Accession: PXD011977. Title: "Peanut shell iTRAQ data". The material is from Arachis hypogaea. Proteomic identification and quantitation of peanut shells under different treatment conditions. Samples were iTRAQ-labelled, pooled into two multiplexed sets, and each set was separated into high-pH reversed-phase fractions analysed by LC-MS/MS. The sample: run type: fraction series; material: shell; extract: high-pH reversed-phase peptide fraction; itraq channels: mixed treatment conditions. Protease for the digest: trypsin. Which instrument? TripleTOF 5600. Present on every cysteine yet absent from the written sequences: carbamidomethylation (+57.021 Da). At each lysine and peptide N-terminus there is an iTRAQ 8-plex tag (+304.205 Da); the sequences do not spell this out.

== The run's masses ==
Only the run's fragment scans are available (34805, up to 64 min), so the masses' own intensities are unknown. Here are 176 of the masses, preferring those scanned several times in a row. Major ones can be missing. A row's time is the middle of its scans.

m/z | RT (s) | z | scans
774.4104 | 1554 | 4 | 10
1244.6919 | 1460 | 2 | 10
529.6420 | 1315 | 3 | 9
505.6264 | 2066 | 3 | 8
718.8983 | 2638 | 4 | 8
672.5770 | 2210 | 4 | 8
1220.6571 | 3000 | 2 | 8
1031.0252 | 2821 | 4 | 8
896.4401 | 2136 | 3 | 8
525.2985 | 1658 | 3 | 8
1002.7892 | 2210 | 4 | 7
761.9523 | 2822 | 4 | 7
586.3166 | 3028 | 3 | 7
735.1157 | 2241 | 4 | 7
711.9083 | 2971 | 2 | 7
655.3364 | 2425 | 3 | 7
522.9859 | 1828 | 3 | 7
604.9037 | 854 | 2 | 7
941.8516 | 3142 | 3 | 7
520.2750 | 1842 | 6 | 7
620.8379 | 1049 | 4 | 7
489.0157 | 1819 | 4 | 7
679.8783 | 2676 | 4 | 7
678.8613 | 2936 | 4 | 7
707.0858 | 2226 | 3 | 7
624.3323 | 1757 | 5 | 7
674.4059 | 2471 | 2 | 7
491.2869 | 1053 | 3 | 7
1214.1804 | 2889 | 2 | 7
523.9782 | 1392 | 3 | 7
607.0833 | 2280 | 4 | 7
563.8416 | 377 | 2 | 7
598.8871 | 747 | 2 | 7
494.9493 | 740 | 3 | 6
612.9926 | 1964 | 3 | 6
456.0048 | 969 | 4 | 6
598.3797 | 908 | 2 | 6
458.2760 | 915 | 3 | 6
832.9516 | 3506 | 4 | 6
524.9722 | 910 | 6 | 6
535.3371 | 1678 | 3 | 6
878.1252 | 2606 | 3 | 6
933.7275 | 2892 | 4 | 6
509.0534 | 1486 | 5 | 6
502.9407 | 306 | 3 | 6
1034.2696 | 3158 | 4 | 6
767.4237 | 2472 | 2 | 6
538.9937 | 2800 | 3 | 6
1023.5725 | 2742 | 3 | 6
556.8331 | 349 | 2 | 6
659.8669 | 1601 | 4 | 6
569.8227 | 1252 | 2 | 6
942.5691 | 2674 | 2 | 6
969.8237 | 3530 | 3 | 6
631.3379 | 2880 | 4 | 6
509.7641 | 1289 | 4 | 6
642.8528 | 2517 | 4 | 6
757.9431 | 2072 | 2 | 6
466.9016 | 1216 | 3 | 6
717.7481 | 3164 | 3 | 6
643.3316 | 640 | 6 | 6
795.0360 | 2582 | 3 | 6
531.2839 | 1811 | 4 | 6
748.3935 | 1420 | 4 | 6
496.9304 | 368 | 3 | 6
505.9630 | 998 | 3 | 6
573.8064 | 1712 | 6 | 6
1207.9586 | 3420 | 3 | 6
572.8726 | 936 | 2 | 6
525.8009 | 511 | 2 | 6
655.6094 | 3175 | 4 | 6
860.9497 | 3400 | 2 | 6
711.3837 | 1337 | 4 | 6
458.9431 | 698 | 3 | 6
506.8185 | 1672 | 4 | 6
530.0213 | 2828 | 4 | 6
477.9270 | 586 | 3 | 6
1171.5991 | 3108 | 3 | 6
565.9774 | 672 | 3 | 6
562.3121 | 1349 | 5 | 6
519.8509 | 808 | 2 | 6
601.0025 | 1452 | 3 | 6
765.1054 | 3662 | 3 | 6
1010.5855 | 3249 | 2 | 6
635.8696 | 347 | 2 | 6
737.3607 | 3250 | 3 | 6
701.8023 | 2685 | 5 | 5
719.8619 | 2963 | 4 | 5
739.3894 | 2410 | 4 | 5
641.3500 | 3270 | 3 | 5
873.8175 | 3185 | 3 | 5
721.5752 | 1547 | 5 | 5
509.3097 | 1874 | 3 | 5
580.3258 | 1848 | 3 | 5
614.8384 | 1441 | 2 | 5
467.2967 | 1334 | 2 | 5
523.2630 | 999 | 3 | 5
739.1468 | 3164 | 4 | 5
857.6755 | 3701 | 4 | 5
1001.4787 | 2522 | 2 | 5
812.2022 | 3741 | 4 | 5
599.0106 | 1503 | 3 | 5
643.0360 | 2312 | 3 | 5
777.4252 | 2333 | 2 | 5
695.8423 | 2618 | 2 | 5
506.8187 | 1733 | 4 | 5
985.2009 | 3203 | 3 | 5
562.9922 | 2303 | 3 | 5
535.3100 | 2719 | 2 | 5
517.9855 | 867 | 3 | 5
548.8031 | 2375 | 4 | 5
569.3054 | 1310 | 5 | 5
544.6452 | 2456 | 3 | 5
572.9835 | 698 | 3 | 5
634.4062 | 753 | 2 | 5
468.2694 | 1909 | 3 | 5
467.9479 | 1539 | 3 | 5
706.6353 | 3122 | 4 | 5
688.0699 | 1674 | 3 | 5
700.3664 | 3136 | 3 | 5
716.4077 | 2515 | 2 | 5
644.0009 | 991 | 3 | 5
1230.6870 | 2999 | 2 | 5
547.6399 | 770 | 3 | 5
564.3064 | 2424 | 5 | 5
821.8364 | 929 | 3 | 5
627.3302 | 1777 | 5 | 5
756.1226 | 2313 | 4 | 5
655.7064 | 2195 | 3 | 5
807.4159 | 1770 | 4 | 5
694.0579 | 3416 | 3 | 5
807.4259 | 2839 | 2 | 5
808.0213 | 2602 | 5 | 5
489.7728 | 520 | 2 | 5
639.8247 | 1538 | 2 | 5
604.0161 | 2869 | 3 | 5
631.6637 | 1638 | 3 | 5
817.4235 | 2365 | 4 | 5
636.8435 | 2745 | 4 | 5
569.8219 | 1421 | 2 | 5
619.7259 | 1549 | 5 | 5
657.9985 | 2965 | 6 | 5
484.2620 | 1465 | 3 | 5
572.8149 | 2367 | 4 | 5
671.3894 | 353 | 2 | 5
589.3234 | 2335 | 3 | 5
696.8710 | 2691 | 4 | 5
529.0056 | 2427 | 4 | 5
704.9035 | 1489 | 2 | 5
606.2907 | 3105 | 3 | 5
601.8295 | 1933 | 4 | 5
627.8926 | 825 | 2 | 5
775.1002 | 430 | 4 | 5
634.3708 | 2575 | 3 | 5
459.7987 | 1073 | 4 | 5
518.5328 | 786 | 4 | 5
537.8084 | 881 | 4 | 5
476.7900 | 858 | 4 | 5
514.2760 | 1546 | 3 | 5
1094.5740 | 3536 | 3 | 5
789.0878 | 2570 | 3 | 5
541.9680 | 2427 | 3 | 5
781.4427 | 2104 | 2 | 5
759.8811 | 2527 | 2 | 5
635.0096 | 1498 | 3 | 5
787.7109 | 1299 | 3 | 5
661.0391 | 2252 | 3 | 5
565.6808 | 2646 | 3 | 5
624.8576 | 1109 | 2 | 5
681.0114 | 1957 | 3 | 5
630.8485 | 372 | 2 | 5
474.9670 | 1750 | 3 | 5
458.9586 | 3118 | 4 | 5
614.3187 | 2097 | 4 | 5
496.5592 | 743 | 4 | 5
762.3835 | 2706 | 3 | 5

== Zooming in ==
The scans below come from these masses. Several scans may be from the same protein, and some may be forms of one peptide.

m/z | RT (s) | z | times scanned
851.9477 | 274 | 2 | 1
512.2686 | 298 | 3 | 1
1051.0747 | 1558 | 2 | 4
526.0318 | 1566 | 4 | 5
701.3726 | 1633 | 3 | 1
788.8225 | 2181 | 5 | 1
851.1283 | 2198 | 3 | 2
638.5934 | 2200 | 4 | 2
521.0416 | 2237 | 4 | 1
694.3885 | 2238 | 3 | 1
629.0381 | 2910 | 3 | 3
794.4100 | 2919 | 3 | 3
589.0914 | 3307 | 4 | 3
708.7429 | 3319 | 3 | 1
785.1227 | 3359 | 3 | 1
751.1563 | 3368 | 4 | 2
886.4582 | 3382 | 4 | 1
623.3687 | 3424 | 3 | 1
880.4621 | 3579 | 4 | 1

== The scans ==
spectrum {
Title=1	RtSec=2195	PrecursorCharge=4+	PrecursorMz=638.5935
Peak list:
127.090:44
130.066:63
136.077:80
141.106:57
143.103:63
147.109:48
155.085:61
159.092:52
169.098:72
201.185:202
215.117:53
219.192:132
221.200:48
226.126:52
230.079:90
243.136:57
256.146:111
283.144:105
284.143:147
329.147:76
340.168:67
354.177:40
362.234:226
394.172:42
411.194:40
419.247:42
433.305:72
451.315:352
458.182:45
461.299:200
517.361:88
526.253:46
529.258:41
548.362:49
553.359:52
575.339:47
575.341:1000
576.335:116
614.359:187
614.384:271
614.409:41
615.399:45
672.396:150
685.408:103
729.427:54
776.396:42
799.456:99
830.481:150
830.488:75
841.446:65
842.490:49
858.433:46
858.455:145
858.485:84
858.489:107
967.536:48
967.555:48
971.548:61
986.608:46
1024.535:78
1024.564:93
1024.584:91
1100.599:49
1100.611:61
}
Fragment annotation: 451.315 = y1 +K | 614.384 = y2 +Y | 685.408 = y3 +A | 799.456 = y4 +N | 967.555 = y6 +PA | 1024.564 = y7 +G | 362.234 = b1 +G | 461.299 = b2 +V | 575.341 = b3 +N | 672.396 = b4 +P | 858.485 = b5 +W | 971.548 = b6 +I | 1100.599 = b7 +E | 841.446 = b5-NH3 | 433.305 = a2 | 830.481 = a5 | 354.177 = int(PANA) | 136.077 = imm. Y | 159.092 = imm. W
Candidates:
1. GVNPWIEVDGGVGPANAYK, near certain
From: ribulose-phosphate 3-epimerase (Ahy_A01g000120, A0A445EJH9)

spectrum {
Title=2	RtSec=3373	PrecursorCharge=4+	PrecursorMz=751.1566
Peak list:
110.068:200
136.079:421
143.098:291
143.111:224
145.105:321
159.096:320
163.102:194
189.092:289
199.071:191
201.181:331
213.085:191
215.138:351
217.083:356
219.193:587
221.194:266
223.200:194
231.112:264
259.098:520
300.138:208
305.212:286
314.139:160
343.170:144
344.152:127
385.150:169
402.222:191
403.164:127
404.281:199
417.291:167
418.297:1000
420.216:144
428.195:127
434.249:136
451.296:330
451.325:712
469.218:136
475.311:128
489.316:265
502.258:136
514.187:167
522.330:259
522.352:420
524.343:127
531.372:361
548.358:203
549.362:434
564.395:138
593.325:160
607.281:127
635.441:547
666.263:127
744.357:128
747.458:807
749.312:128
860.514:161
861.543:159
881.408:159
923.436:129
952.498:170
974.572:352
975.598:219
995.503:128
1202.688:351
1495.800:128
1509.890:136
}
Fragment annotation: 451.325 = y1 +K | 522.352 = y2 +A | 635.441 = y3 +L | 418.297 = b1 +I | 531.372 = b2 +I | 747.458 = b4 +TD | 974.572 = b6 +IN | 1202.688 = b8 +ID | 305.212 = tag ion
Candidates:
1. IITDINIDVESGEFDTEGLLAK at M+1, very likely
From: ACT domain-containing protein ACR (Ahy_B09g094624, A0A444XBR5)

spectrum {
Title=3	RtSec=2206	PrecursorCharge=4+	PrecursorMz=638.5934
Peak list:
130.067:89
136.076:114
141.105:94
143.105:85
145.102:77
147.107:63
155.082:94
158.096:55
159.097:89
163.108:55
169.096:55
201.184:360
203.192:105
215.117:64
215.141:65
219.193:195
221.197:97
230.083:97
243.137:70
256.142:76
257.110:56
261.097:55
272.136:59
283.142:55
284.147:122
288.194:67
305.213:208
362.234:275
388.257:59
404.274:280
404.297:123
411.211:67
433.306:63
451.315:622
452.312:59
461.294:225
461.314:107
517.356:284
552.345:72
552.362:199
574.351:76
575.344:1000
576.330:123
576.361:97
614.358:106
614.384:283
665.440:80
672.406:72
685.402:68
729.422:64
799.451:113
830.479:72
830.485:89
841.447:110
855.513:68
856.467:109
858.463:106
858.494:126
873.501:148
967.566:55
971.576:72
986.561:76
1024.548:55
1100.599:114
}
Same precursor as scan 1 and at about the same time. The peaks in common include scan 1's b2, b3, b4, b7, y1, y2, y4 and y6.
Fragment annotation: 451.315 = y1 +K | 614.384 = y2 +Y | 799.451 = y4 +NA | 967.566 = y6 +PA | 362.234 = b1 +G | 461.294 = b2 +V | 575.344 = b3 +N | 672.406 = b4 +P | 858.463 = b5 +W | 971.576 = b6 +I | 1100.599 = b7 +E | 841.447 = b5-NH3 | 433.306 = a2 | 830.479 = a5 | 283.142 = int(PAN) | 136.076 = imm. Y | 305.213 = tag ion
Candidates:
1. GVNPWIEVDGGVGPANAYK, near certain
From: ribulose-phosphate 3-epimerase (Ahy_A01g000120, A0A445EJH9)

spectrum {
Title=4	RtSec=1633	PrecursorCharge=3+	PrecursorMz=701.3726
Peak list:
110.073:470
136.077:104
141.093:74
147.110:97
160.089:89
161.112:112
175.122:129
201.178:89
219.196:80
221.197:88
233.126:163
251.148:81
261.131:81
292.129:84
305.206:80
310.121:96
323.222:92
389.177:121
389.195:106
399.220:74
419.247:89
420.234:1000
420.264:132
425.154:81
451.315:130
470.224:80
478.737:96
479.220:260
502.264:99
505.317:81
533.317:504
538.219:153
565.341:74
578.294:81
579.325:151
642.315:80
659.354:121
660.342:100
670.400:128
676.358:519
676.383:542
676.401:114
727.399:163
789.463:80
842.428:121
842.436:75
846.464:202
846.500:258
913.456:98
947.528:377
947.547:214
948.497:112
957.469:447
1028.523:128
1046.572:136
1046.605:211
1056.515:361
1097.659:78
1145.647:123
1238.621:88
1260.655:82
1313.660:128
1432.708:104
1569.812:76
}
Fragment annotation: 175.122 = y1 +R | 579.325 = y4 +YQI | 676.383 = y5 +P | 789.463 = y6 +I | 846.500 = y7 +G | 947.528 = y8 +T | 1046.605 = y9 +V | 1145.647 = y10 +V | 1569.812 = y14 | 420.234 = b1 +D | 533.317 = b2 +I | 727.399 = b4 +HG | 842.428 = b5 +N[Deamidated] | 957.469 = b6 +D | 1056.515 = b7 +V | 578.294 = b8²⁺ +V | 1313.660 = b10 +TG | 659.354 = y5-NH3 | 470.224 = b6-H2O²⁺ | 1238.621 = b9-H2O | 1028.523 = a7 | 251.148 = int(IH) | 292.129 = int(YQ) | 502.264 = int(IPYQ) | 110.073 = imm. H | 136.077 = imm. Y
Candidates:
1. DIHGN[Deamidated]DVVTGIPYQIR, near certain
From: Uncharacterized protein (Ahy_B05g074259, A0A444YYC7)

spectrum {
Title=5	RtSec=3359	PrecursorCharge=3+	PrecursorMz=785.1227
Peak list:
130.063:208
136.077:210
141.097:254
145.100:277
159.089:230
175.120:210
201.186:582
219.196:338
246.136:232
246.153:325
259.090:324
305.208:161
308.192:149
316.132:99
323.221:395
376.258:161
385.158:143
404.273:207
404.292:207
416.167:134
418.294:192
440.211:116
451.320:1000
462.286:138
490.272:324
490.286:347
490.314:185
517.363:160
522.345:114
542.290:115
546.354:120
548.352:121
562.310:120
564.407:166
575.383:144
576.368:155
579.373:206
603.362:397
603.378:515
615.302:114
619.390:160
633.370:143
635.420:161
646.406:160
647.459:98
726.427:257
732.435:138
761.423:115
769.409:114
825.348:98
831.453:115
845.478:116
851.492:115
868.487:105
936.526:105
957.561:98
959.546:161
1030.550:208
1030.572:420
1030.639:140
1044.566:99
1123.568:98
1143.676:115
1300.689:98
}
Fragment annotation: 451.320 = y1 +K | 522.345 = y2 +A | 579.373 = y3 +G | 404.273 = b1 +V | 517.363 = b2 +I | 646.406 = b3 +E | 959.546 = b7 | 1030.572 = b8 +A | 1143.676 = b9 +L | 845.478 = y16-H2O²⁺
Candidates:
1. VIEAGANALVAGSAVFGAK, near certain
From: ribulose-phosphate 3-epimerase (Ahy_A01g000120, A0A445EJH9)

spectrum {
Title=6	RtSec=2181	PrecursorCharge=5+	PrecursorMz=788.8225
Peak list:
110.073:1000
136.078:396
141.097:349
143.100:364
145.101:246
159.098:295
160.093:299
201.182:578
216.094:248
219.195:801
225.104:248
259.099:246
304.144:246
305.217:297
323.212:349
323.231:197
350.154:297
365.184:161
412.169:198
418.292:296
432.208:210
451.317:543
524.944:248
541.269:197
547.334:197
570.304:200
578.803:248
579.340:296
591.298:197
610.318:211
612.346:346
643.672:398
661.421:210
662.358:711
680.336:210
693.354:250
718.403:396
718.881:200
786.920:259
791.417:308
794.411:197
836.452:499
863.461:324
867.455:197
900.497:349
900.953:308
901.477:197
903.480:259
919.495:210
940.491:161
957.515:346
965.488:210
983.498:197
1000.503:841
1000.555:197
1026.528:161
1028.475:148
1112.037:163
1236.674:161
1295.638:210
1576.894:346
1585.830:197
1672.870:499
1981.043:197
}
Fragment annotation: 903.480 = y9 | 1000.503 = y10 +P | 578.803 = y11²⁺ +R | 836.452 = y16²⁺ | 418.292 = b1 +L | 547.334 = b2 +E | 662.358 = b3 +D | 791.417 = b4 +E | 612.346 = b5²⁺ +K | 718.403 = b7²⁺ +PD | 786.920 = b8²⁺ +H | 524.944 = b8³⁺ | 643.672 = b11³⁺ +IEN | 983.498 = y10-NH3 | 570.304 = y11-NH3²⁺ | 110.073 = imm. H
Candidates:
1. LEDEKPDHIENVLQSSLIDRPAGAISSQNR, very likely
From: Protein ROOT HAIR DEFECTIVE 3 homolog (Ahy_B04g069788, A0A444ZDK8)

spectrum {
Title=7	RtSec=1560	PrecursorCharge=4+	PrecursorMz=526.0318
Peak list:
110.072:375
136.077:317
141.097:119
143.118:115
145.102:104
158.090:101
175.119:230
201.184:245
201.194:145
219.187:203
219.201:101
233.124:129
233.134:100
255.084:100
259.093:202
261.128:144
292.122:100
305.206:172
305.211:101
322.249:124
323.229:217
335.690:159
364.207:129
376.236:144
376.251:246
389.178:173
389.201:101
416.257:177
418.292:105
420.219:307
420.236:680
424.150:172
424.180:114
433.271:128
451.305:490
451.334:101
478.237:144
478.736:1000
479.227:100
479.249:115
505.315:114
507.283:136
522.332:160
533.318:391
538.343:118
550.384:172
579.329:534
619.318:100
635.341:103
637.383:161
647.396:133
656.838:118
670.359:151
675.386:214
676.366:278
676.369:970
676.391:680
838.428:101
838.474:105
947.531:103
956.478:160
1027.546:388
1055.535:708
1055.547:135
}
Compared with scan 4, this peptide measures about 1.00 Da lighter. Shared peaks include scan 4's b1, b2, y1, y4, y5 and y8. Moved by the same mass: scan 4's b6 to 956.478.
Fragment annotation: 175.119 = y1 +R | 416.257 = y3 +QI | 579.329 = y4 +Y | 676.369 = y5 +P | 947.531 = y8 +TGI | 420.236 = b1 +D | 533.318 = b2 +I | 335.690 = b3²⁺ +H | 364.207 = b4²⁺ +G | 956.478 = b6 +ND | 478.736 = b6²⁺ | 1055.547 = b7 +V | 656.838 = b10²⁺ +VTG | 158.090 = y1-NH3 | 619.318 = b9-H2O²⁺ | 505.315 = a2 | 389.178 = int(PYQ) | 110.072 = imm. H | 136.077 = imm. Y | 305.211 = tag ion
Candidates:
1. DIHGNDVVTGIPYQIR, near certain
From: Uncharacterized protein (Ahy_B05g074259, A0A444YYC7)

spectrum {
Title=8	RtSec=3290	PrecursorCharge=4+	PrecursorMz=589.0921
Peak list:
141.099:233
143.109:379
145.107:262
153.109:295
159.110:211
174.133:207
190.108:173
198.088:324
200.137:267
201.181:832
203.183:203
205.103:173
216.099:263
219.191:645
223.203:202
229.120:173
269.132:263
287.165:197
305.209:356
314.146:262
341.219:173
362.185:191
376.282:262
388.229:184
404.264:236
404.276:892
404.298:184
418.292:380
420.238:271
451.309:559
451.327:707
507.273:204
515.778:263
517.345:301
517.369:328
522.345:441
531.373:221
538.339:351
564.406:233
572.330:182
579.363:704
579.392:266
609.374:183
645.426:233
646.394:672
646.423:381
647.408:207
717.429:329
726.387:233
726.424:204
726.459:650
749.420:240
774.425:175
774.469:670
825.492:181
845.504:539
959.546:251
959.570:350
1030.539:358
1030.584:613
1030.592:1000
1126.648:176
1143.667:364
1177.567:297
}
The same neutral mass as scan 5, in a different charge state. Shared peaks include that scan's b1, b2, b7, b8, b9 and y1.
Fragment annotation: 451.327 = y1 +K | 726.459 = y4 +FGA | 404.276 = b1 +V | 517.369 = b2 +I | 774.469 = b5 +EAG | 845.504 = b6 +A | 959.546 = b7 +N | 1030.584 = b8 +A | 1143.667 = b9 +L | 1126.648 = b9-NH3 | 376.282 = a1 | 198.088 = int(AGS-H2O) | 216.099 = int(AGS) | 314.146 = int(AGAN) | 341.219 = int(LVAG)
Candidates:
1. VIEAGANALVAGSAVFGAK, near certain
From: ribulose-phosphate 3-epimerase (Ahy_A01g000120, A0A445EJH9)

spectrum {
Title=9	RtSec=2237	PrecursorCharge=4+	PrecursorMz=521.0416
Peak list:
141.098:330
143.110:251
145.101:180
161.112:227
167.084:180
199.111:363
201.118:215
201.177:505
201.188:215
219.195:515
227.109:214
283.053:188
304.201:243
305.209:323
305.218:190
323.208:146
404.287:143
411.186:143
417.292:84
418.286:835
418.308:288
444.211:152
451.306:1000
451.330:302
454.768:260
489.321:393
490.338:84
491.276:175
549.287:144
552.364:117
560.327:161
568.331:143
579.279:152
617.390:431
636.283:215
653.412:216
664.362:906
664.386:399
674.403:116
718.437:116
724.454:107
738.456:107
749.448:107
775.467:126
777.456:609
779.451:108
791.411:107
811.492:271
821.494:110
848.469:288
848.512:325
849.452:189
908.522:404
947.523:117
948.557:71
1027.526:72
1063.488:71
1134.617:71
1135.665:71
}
Fragment annotation: 552.364 = y2 +TK | 653.412 = y3 +T | 724.454 = y4 +A | 811.492 = y5 +S | 908.522 = y6 +P | 454.768 = y6²⁺ | 1134.617 = y8 +PE | 664.362 = b3 +LMD | 777.456 = b4 +L | 848.469 = b5 +A | 749.448 = a4 | 411.186 = int(PEPS) | 305.209 = tag ion
Candidates:
1. LMDLAVPEPSATTK, near certain
From: Alpha/beta hydrolase fold-3 domain-containing protein (Ahy_A06g030031, A0A445CUY6)

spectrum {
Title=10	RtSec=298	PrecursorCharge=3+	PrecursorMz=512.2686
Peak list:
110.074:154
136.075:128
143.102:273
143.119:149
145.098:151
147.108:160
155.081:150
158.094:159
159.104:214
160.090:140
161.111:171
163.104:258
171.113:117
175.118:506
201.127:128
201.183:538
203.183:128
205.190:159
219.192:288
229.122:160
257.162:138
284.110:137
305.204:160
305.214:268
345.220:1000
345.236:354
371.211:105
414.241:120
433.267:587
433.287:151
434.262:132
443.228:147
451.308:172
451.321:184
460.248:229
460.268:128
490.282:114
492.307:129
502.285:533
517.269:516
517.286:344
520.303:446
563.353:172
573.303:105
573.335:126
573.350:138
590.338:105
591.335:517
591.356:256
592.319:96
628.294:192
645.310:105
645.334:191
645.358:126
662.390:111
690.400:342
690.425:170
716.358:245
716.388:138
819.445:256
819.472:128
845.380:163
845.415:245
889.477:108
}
Fragment annotation: 175.118 = y1 +R | 345.220 = y3 +AV | 460.248 = y4 +N[Deamidated] | 517.269 = y5 +G | 645.334 = y6 +Q | 716.358 = y7 +A | 845.415 = y8 +E | 433.267 = b1 +Q | 520.303 = b2 +S | 591.335 = b3 +A | 690.400 = b4 +V | 819.445 = b5 +E | 158.094 = y1-NH3 | 257.162 = y2-NH3 | 443.228 = y4-NH3 | 628.294 = y6-NH3 | 502.285 = b2-H2O | 573.335 = b3-H2O | 492.307 = a2 | 563.353 = a3 | 171.113 = int(AV)
Candidates:
1. QSAVEAQGN[Deamidated]AVR, near certain
From: glycine--tRNA ligase (Ahy_A04g017085, A0A445D9W9)

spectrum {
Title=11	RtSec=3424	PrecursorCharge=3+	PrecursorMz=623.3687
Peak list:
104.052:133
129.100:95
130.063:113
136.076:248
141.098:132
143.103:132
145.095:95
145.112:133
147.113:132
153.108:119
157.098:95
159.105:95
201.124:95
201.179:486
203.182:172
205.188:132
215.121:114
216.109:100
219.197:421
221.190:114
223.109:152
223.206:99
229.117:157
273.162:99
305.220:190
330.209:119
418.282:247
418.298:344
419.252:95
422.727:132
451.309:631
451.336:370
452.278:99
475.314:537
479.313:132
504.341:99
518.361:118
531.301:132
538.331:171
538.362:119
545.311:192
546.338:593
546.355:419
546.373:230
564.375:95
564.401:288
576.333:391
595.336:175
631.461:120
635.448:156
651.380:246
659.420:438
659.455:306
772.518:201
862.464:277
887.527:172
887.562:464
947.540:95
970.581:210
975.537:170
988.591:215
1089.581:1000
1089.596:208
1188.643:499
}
Fragment annotation: 564.401 = y2 +LK | 635.448 = y3 +A | 418.298 = b1 +L | 475.314 = b2 +G | 546.355 = b3 +A | 772.518 = b5 +LL | 887.562 = b6 +D | 988.591 = b7 +T | 970.581 = b7-H2O | 518.361 = a3 | 104.052 = imm. M
Candidates:
1. LGALLDTMNALK, near certain
From: ACT domain-containing protein ACR (Ahy_B09g094624, A0A444XBR5)

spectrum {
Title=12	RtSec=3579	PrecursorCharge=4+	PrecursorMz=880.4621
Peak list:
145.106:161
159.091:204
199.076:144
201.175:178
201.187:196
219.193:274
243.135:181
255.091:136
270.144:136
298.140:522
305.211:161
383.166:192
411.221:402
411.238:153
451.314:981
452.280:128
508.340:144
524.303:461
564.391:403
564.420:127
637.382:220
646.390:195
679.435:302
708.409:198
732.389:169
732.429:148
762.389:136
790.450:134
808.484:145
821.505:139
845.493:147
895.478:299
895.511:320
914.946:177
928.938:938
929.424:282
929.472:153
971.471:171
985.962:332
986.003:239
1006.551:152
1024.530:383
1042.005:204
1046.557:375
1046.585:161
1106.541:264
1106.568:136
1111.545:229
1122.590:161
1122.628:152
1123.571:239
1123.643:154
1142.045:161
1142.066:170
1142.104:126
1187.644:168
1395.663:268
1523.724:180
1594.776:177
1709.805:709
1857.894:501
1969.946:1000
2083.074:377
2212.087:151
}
Fragment annotation: 451.314 = y1 +K | 564.391 = y2 +I | 679.435 = y3 +D | 808.484 = y4 +E | 895.511 = y5 +S | 1024.530 = y6 +E | 452.280 = b1 +F | 1111.545 = b7 | 1395.663 = b9 +FH | 1523.724 = b10 +Q | 762.389 = b10²⁺ | 1594.776 = b11 +A | 1709.805 = b12 +D | 928.938 = b13²⁺ +F | 1969.946 = b14 +I | 2083.074 = b15 +I | 1042.005 = b15²⁺ | 2212.087 = b16 +E | 1106.541 = b16²⁺ | 1142.066 = b17²⁺ +A | 790.450 = y4-H2O | 1006.551 = y6-H2O | 1106.568 = y7-NH3 | 1122.590 = y17-NH3²⁺ | 243.135 = int(LE) | 305.211 = tag ion
Candidates:
1. FTSNLEDFHQADFIIEAIVESEDIK, near certain
From: 3-hydroxybutyryl-CoA dehydrogenase (Ahy_A03g014618, A0A445DYE4)

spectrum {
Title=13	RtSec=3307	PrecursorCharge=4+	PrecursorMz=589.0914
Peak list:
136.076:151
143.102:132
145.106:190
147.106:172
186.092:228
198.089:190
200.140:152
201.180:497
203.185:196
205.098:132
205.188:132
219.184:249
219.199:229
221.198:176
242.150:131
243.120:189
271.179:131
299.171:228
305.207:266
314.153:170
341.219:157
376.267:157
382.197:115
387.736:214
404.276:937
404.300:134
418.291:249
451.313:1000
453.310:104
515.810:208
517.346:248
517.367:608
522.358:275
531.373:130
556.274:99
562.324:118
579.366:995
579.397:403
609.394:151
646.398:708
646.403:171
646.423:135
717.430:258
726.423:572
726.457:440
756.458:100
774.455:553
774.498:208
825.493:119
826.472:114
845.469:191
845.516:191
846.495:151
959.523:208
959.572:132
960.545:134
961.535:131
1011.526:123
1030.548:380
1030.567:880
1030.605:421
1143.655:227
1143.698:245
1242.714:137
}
Same precursor as scan 8 and at about the same time. Shared peaks include scan 8's b1, b2, b5, b6, b8, b9 and y4.
Fragment annotation: 451.313 = y1 +K | 522.358 = y2 +A | 579.366 = y3 +G | 726.457 = y4 +F | 825.493 = y5 +V | 404.276 = b1 +V | 517.367 = b2 +I | 646.403 = b3 +E | 717.430 = b4 +A | 774.455 = b5 +G | 845.516 = b6 +A | 959.523 = b7 +N | 1030.567 = b8 +A | 1143.655 = b9 +L | 1242.714 = b10 +V | 845.469 = y16-H2O²⁺ | 756.458 = b5-H2O | 305.207 = tag ion
Candidates:
1. VIEAGANALVAGSAVFGAK, near certain
From: ribulose-phosphate 3-epimerase (Ahy_A01g000120, A0A445EJH9)

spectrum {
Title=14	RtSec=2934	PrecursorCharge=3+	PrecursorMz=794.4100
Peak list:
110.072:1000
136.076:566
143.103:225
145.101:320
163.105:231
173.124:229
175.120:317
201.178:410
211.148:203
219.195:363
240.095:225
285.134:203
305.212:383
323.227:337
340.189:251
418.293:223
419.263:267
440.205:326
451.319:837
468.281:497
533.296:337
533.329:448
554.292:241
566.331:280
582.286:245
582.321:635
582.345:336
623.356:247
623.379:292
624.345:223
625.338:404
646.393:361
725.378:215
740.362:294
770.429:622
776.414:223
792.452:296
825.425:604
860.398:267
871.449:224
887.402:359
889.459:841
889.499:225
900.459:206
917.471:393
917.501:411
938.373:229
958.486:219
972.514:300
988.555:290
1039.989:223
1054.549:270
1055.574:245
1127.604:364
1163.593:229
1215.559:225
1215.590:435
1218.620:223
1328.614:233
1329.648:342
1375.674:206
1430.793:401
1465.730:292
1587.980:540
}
Fragment annotation: 175.120 = y1 +R | 533.296 = y5 | 646.393 = y6 +I | 889.459 = y8 +NE | 988.555 = y9 +V | 1218.620 = y11 +ET | 900.459 = y17²⁺ | 419.263 = b1 +N | 582.321 = b2 +Y | 792.452 = b4 +PL | 1163.593 = b8 | 871.449 = y8-H2O | 1375.674 = b10-H2O | 582.286 = int(PLNDAA) | 136.076 = imm. Y | 305.212 = tag ion
Candidates:
1. NYPLNDAAETVNEIGSTIR, near certain
From: 3,4-dihydroxy-2-butanone kinase (Ahy_B05g075600, A0A444Z1I5)

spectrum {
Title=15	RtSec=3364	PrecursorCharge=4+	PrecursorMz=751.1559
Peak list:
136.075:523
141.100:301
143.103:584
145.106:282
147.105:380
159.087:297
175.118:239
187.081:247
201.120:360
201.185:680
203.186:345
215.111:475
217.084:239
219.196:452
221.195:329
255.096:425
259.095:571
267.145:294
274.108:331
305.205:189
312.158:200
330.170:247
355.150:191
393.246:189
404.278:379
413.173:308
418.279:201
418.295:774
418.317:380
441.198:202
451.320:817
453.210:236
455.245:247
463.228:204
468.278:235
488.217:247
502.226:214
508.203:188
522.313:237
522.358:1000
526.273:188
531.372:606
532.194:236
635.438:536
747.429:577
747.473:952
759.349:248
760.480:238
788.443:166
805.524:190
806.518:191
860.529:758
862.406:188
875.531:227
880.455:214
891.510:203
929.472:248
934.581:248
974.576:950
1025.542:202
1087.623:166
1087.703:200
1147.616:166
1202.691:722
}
Fragment annotation: 451.320 = y1 +K | 522.358 = y2 +A | 635.438 = y3 +L | 934.581 = y6 +EGL | 418.295 = b1 +I | 531.372 = b2 +I | 860.529 = b5 +TDI | 974.576 = b6 +N | 1202.691 = b8 +ID
Candidates:
1. IITDINIDVESGEFDTEGLLAK at M+1, very likely
From: ACT domain-containing protein ACR (Ahy_B09g094624, A0A444XBR5)

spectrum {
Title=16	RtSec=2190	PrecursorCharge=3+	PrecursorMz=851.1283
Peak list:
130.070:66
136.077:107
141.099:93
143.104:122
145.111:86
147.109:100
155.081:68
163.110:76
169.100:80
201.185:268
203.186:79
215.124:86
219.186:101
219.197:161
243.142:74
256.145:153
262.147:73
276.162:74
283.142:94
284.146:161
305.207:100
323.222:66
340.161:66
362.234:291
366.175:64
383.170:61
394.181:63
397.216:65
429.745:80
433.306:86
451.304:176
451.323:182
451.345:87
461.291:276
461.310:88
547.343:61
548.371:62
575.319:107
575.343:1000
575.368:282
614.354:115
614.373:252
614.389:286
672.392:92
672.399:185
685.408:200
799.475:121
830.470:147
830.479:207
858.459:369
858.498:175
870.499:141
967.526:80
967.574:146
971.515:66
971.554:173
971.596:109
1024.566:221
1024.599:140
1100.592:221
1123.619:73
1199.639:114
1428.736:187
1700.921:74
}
The same neutral mass as scan 1, at another charge and at about the same time. Recurring here: that scan's b3, b4, b6, b7, y1, y2, y3 and y7.
Fragment annotation: 451.323 = y1 +K | 614.389 = y2 +Y | 685.408 = y3 +A | 799.475 = y4 +N | 870.499 = y5 +A | 1024.566 = y7 +GP | 1123.619 = y8 +V | 362.234 = b1 +G | 461.310 = b2 +V | 575.343 = b3 +N | 672.399 = b4 +P | 971.554 = b6 +WI | 1100.592 = b7 +E | 1428.736 = b11 | 433.306 = a2 | 547.343 = a3 | 283.142 = int(PAN) | 340.161 = int(GPAN) | 136.077 = imm. Y
Candidates:
1. GVNPWIEVDGGVGPANAYK, near certain
From: ribulose-phosphate 3-epimerase (Ahy_A01g000120, A0A445EJH9)

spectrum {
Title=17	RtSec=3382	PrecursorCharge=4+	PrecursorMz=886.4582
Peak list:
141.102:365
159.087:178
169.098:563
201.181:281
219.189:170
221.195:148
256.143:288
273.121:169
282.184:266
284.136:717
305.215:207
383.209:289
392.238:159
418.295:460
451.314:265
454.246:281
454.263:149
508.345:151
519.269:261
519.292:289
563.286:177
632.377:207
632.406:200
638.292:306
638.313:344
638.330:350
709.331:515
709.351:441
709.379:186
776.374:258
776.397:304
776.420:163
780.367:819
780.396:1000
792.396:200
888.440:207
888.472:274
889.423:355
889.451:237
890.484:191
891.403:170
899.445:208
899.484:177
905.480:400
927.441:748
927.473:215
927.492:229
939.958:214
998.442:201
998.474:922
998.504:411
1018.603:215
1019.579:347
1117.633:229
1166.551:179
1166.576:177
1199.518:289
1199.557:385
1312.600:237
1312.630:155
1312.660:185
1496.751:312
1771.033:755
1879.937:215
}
Fragment annotation: 519.292 = y5 | 776.397 = y7 +QE | 891.403 = y8 +D | 1199.557 = y11 +GNH | 1312.630 = y12 +L | 1496.751 = y14 +AI | 392.238 = b1 +S | 638.313 = b3 +MD | 709.351 = b4 +A | 780.396 = b5 +A | 927.441 = b6 +F | 998.504 = b7 +A | 1166.576 = b9 +PA | 273.121 = int(ASN) | 282.184 = int(PAI) | 383.209 = int(PWV) | 454.246 = int(PWVA) | 305.215 = tag ion
Candidates:
1. SMDAAFAPAIASNIPWVAILGNHDQEGSLSR, very likely
From: Calcineurin-like phosphoesterase domain-containing protein (Ahy_B06g081635, A0A444YLN6)

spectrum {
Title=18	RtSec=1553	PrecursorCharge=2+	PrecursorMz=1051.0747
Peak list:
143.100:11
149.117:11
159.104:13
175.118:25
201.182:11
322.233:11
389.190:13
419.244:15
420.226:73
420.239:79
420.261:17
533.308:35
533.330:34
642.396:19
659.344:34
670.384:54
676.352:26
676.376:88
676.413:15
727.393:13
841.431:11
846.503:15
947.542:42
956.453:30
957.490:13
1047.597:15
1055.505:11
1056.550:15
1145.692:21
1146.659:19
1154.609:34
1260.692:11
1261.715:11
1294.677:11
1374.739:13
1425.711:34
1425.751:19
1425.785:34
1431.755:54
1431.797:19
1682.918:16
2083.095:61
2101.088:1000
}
Same neutral mass as scan 7, in a different charge state and at about the same time. Recurring here: that scan's b1, b2, y1, y5 and y8.
Fragment annotation: 175.118 = y1 +R | 676.376 = y5 | 947.542 = y8 +TGI | 1260.692 = y11 +DVV | 1374.739 = y12 +N | 1431.755 = y13 +G | 420.239 = b1 +D | 533.330 = b2 +I | 670.384 = b3 +H | 727.393 = b4 +G | 841.431 = b5 +N | 1154.609 = b8 +DVV | 1425.751 = b11 +TGI | 659.344 = y5-NH3 | 1294.677 = b10-H2O | 642.396 = a3
Candidates:
1. DIHGNDVVTGIPYQIR, near certain
From: Uncharacterized protein (Ahy_B05g074259, A0A444YYC7)

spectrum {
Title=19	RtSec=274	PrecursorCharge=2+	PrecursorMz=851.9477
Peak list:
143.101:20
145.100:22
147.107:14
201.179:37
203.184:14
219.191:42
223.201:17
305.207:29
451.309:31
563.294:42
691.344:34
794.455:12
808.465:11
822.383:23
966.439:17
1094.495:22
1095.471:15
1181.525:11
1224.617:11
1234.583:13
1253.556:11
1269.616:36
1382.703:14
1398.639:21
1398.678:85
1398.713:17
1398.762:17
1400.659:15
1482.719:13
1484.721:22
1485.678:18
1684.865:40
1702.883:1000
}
Fragment annotation: 451.309 = y1 +K | 794.455 = y5 | 1269.616 = y9 | 563.294 = b2 +EE | 691.344 = b3 +Q | 822.383 = b4 +M | 966.439 = b6 +SG | 1094.495 = b7 +Q | 1181.525 = b8 +S | 305.207 = tag ion
Candidates:
1. EEQMSGQSAK, very likely
From: glycine--tRNA ligase (Ahy_A04g017085, A0A445D9W9)

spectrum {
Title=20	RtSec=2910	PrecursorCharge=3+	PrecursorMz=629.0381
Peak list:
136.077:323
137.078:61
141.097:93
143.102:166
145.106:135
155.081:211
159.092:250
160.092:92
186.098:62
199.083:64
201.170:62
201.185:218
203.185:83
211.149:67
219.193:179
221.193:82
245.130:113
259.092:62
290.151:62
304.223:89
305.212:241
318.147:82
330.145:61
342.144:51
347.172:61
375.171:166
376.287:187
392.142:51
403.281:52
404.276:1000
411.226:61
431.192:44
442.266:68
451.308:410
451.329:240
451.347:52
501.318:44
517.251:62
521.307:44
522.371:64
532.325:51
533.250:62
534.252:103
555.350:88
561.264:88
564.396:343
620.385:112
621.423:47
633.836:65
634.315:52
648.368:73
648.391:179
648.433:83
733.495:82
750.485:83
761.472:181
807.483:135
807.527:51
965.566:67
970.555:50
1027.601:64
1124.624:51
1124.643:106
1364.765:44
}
Fragment annotation: 451.308 = y1 +K | 564.396 = y2 +I | 750.485 = y3 +W | 807.483 = y4 +G | 970.555 = y5 +Y | 1027.601 = y6 +G | 1124.643 = y7 +P | 404.276 = b1 +V | 648.391 = b3 +PF | 761.472 = b4 +I | 376.287 = a1 | 136.077 = imm. Y | 159.092 = imm. W | 305.212 = tag ion | 137.078 = imm. Y iso1
Candidates:
1. VPFIPGYGWIK, near certain
From: Calcineurin-like phosphoesterase domain-containing protein (Ahy_B06g081635, A0A444YLN6)

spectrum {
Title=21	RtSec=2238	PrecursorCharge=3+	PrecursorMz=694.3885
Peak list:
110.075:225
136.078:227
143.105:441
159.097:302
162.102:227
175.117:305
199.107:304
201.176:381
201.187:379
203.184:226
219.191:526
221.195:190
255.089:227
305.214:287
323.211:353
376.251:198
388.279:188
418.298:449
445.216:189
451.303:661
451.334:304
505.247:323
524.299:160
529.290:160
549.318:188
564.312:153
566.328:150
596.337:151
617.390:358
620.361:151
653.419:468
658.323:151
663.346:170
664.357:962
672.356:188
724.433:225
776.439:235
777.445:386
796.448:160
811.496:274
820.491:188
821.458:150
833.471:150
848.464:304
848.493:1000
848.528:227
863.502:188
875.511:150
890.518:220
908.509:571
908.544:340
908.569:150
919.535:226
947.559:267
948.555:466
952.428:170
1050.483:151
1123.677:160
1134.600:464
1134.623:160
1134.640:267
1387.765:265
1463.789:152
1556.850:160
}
Same neutral mass as scan 9, at another charge and at about the same time. Shared peaks include scan 9's b3, b4, y3, y5 and y8.
Fragment annotation: 653.419 = y3 +TTK | 811.496 = y5 +SA | 908.544 = y6 +P | 1134.623 = y8 +PE | 418.298 = b1 +L | 664.357 = b3 +MD | 777.445 = b4 +L | 848.493 = b5 +A | 947.559 = b6 +V | 890.518 = y6-H2O | 820.491 = a5 | 305.214 = tag ion
Candidates:
1. LMDLAVPEPSATTK, near certain
From: Alpha/beta hydrolase fold-3 domain-containing protein (Ahy_A06g030031, A0A445CUY6)

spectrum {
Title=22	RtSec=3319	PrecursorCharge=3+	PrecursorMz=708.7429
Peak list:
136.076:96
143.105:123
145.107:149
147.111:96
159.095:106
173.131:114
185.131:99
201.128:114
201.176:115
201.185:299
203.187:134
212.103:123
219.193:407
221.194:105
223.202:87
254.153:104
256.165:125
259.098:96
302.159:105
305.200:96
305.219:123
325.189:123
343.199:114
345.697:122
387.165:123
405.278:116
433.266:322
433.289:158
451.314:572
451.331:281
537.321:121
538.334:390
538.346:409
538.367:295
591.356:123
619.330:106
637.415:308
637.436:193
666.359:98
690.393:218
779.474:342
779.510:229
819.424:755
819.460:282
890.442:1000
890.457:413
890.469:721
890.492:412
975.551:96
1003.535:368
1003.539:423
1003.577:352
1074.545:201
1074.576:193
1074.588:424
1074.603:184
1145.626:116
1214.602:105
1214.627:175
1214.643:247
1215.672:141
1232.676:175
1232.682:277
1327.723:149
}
Fragment annotation: 451.314 = y1 +K | 538.346 = y2 +S | 637.415 = y3 +V | 779.474 = y5 +AA | 433.266 = b1 +Q | 690.393 = b3 +WA | 819.424 = b4 +E | 890.469 = b5 +A | 1003.539 = b6 +L | 1074.588 = b7 +A | 1145.626 = b8 +A | 1232.676 = b9 +S | 1214.643 = b9-H2O | 1327.723 = b10-H2O | 405.278 = a1 | 591.356 = a2 | 975.551 = a6 | 256.165 = int(ALA) | 343.199 = int(LAAS) | 387.165 = int(WAE)
Candidates:
1. QWAEALAASIAAVSK, near certain
From: 3,4-dihydroxy-2-butanone kinase (Ahy_B05g075600, A0A444Z1I5)

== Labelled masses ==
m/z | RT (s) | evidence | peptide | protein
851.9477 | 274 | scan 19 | EEQMSGQSAK | glycine--tRNA ligase (A0A445D9W9)
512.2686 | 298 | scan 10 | QSAVEAQGN[Deamidated]AVR | glycine--tRNA ligase (A0A445D9W9)
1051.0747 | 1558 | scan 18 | DIHGNDVVTGIPYQIR | Uncharacterized protein (A0A444YYC7)
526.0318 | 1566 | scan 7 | DIHGNDVVTGIPYQIR | Uncharacterized protein (A0A444YYC7)
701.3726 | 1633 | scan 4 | DIHGN[Deamidated]DVVTGIPYQIR | Uncharacterized protein (A0A444YYC7)
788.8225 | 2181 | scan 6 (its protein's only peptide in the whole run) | LEDEKPDHIENVLQSSLIDRPAGAISSQNR | Protein ROOT HAIR DEFECTIVE 3 homolog (A0A444ZDK8) (rests on one peptide)
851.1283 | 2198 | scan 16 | GVNPWIEVDGGVGPANAYK | ribulose-phosphate 3-epimerase (A0A445EJH9)
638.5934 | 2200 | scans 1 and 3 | GVNPWIEVDGGVGPANAYK | ribulose-phosphate 3-epimerase (A0A445EJH9)
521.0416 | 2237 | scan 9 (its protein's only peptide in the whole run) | LMDLAVPEPSATTK | Alpha/beta hydrolase fold-3 domain-containing protein (A0A445CUY6) (rests on one peptide)
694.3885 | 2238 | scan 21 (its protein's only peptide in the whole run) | LMDLAVPEPSATTK | Alpha/beta hydrolase fold-3 domain-containing protein (A0A445CUY6) (rests on one peptide)
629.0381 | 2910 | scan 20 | VPFIPGYGWIK | Calcineurin-like phosphoesterase domain-containing protein (A0A444YLN6)
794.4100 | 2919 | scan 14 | NYPLNDAAETVNEIGSTIR | 3,4-dihydroxy-2-butanone kinase (A0A444Z1I5)
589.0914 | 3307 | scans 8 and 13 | VIEAGANALVAGSAVFGAK | ribulose-phosphate 3-epimerase (A0A445EJH9)
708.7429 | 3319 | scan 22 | QWAEALAASIAAVSK | 3,4-dihydroxy-2-butanone kinase (A0A444Z1I5)
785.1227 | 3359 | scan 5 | VIEAGANALVAGSAVFGAK | ribulose-phosphate 3-epimerase (A0A445EJH9)
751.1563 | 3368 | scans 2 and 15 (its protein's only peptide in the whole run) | IITDINIDVESGEFDTEGLLAK at M+1 | ACT domain-containing protein ACR (A0A444XBR5) (rests on one peptide)
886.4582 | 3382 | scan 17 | SMDAAFAPAIASNIPWVAILGNHDQEGSLSR | Calcineurin-like phosphoesterase domain-containing protein (A0A444YLN6)
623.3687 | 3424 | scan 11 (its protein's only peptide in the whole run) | LGALLDTMNALK | ACT domain-containing protein ACR (A0A444XBR5) (rests on one peptide)
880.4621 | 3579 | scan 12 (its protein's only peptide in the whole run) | FTSNLEDFHQADFIIEAIVESEDIK | 3-hydroxybutyryl-CoA dehydrogenase (A0A445DYE4) (rests on one peptide)

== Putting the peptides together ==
- Scans 1, 3, 5, 8, 13 and 16: 2 peptides of ribulose-phosphate 3-epimerase (Ahy_A01g000120, A0A445EJH9). These scans cover residues 222-240 and 262-280 of its 300 residues.
- Scans 2, 11 and 15: 2 peptides of ACT domain-containing protein ACR (Ahy_B09g094624, A0A444XBR5). These scans cover residues 113-124 and 249-270 of its 308 residues.
- Scans 10 and 19: 2 peptides of glycine--tRNA ligase (Ahy_A04g017085, A0A445D9W9). These scans cover residues 51-62 and 370-379 of its 469 residues.
- Scans 14 and 22: 2 peptides of 3,4-dihydroxy-2-butanone kinase (Ahy_B05g075600, A0A444Z1I5). These scans cover residues 430-448 and 482-496 of its 592 residues.
- Scans 17 and 20: 2 peptides of Calcineurin-like phosphoesterase domain-containing protein (Ahy_B06g081635, A0A444YLN6). These scans cover residues 105-135 and 197-207 of its 426 residues.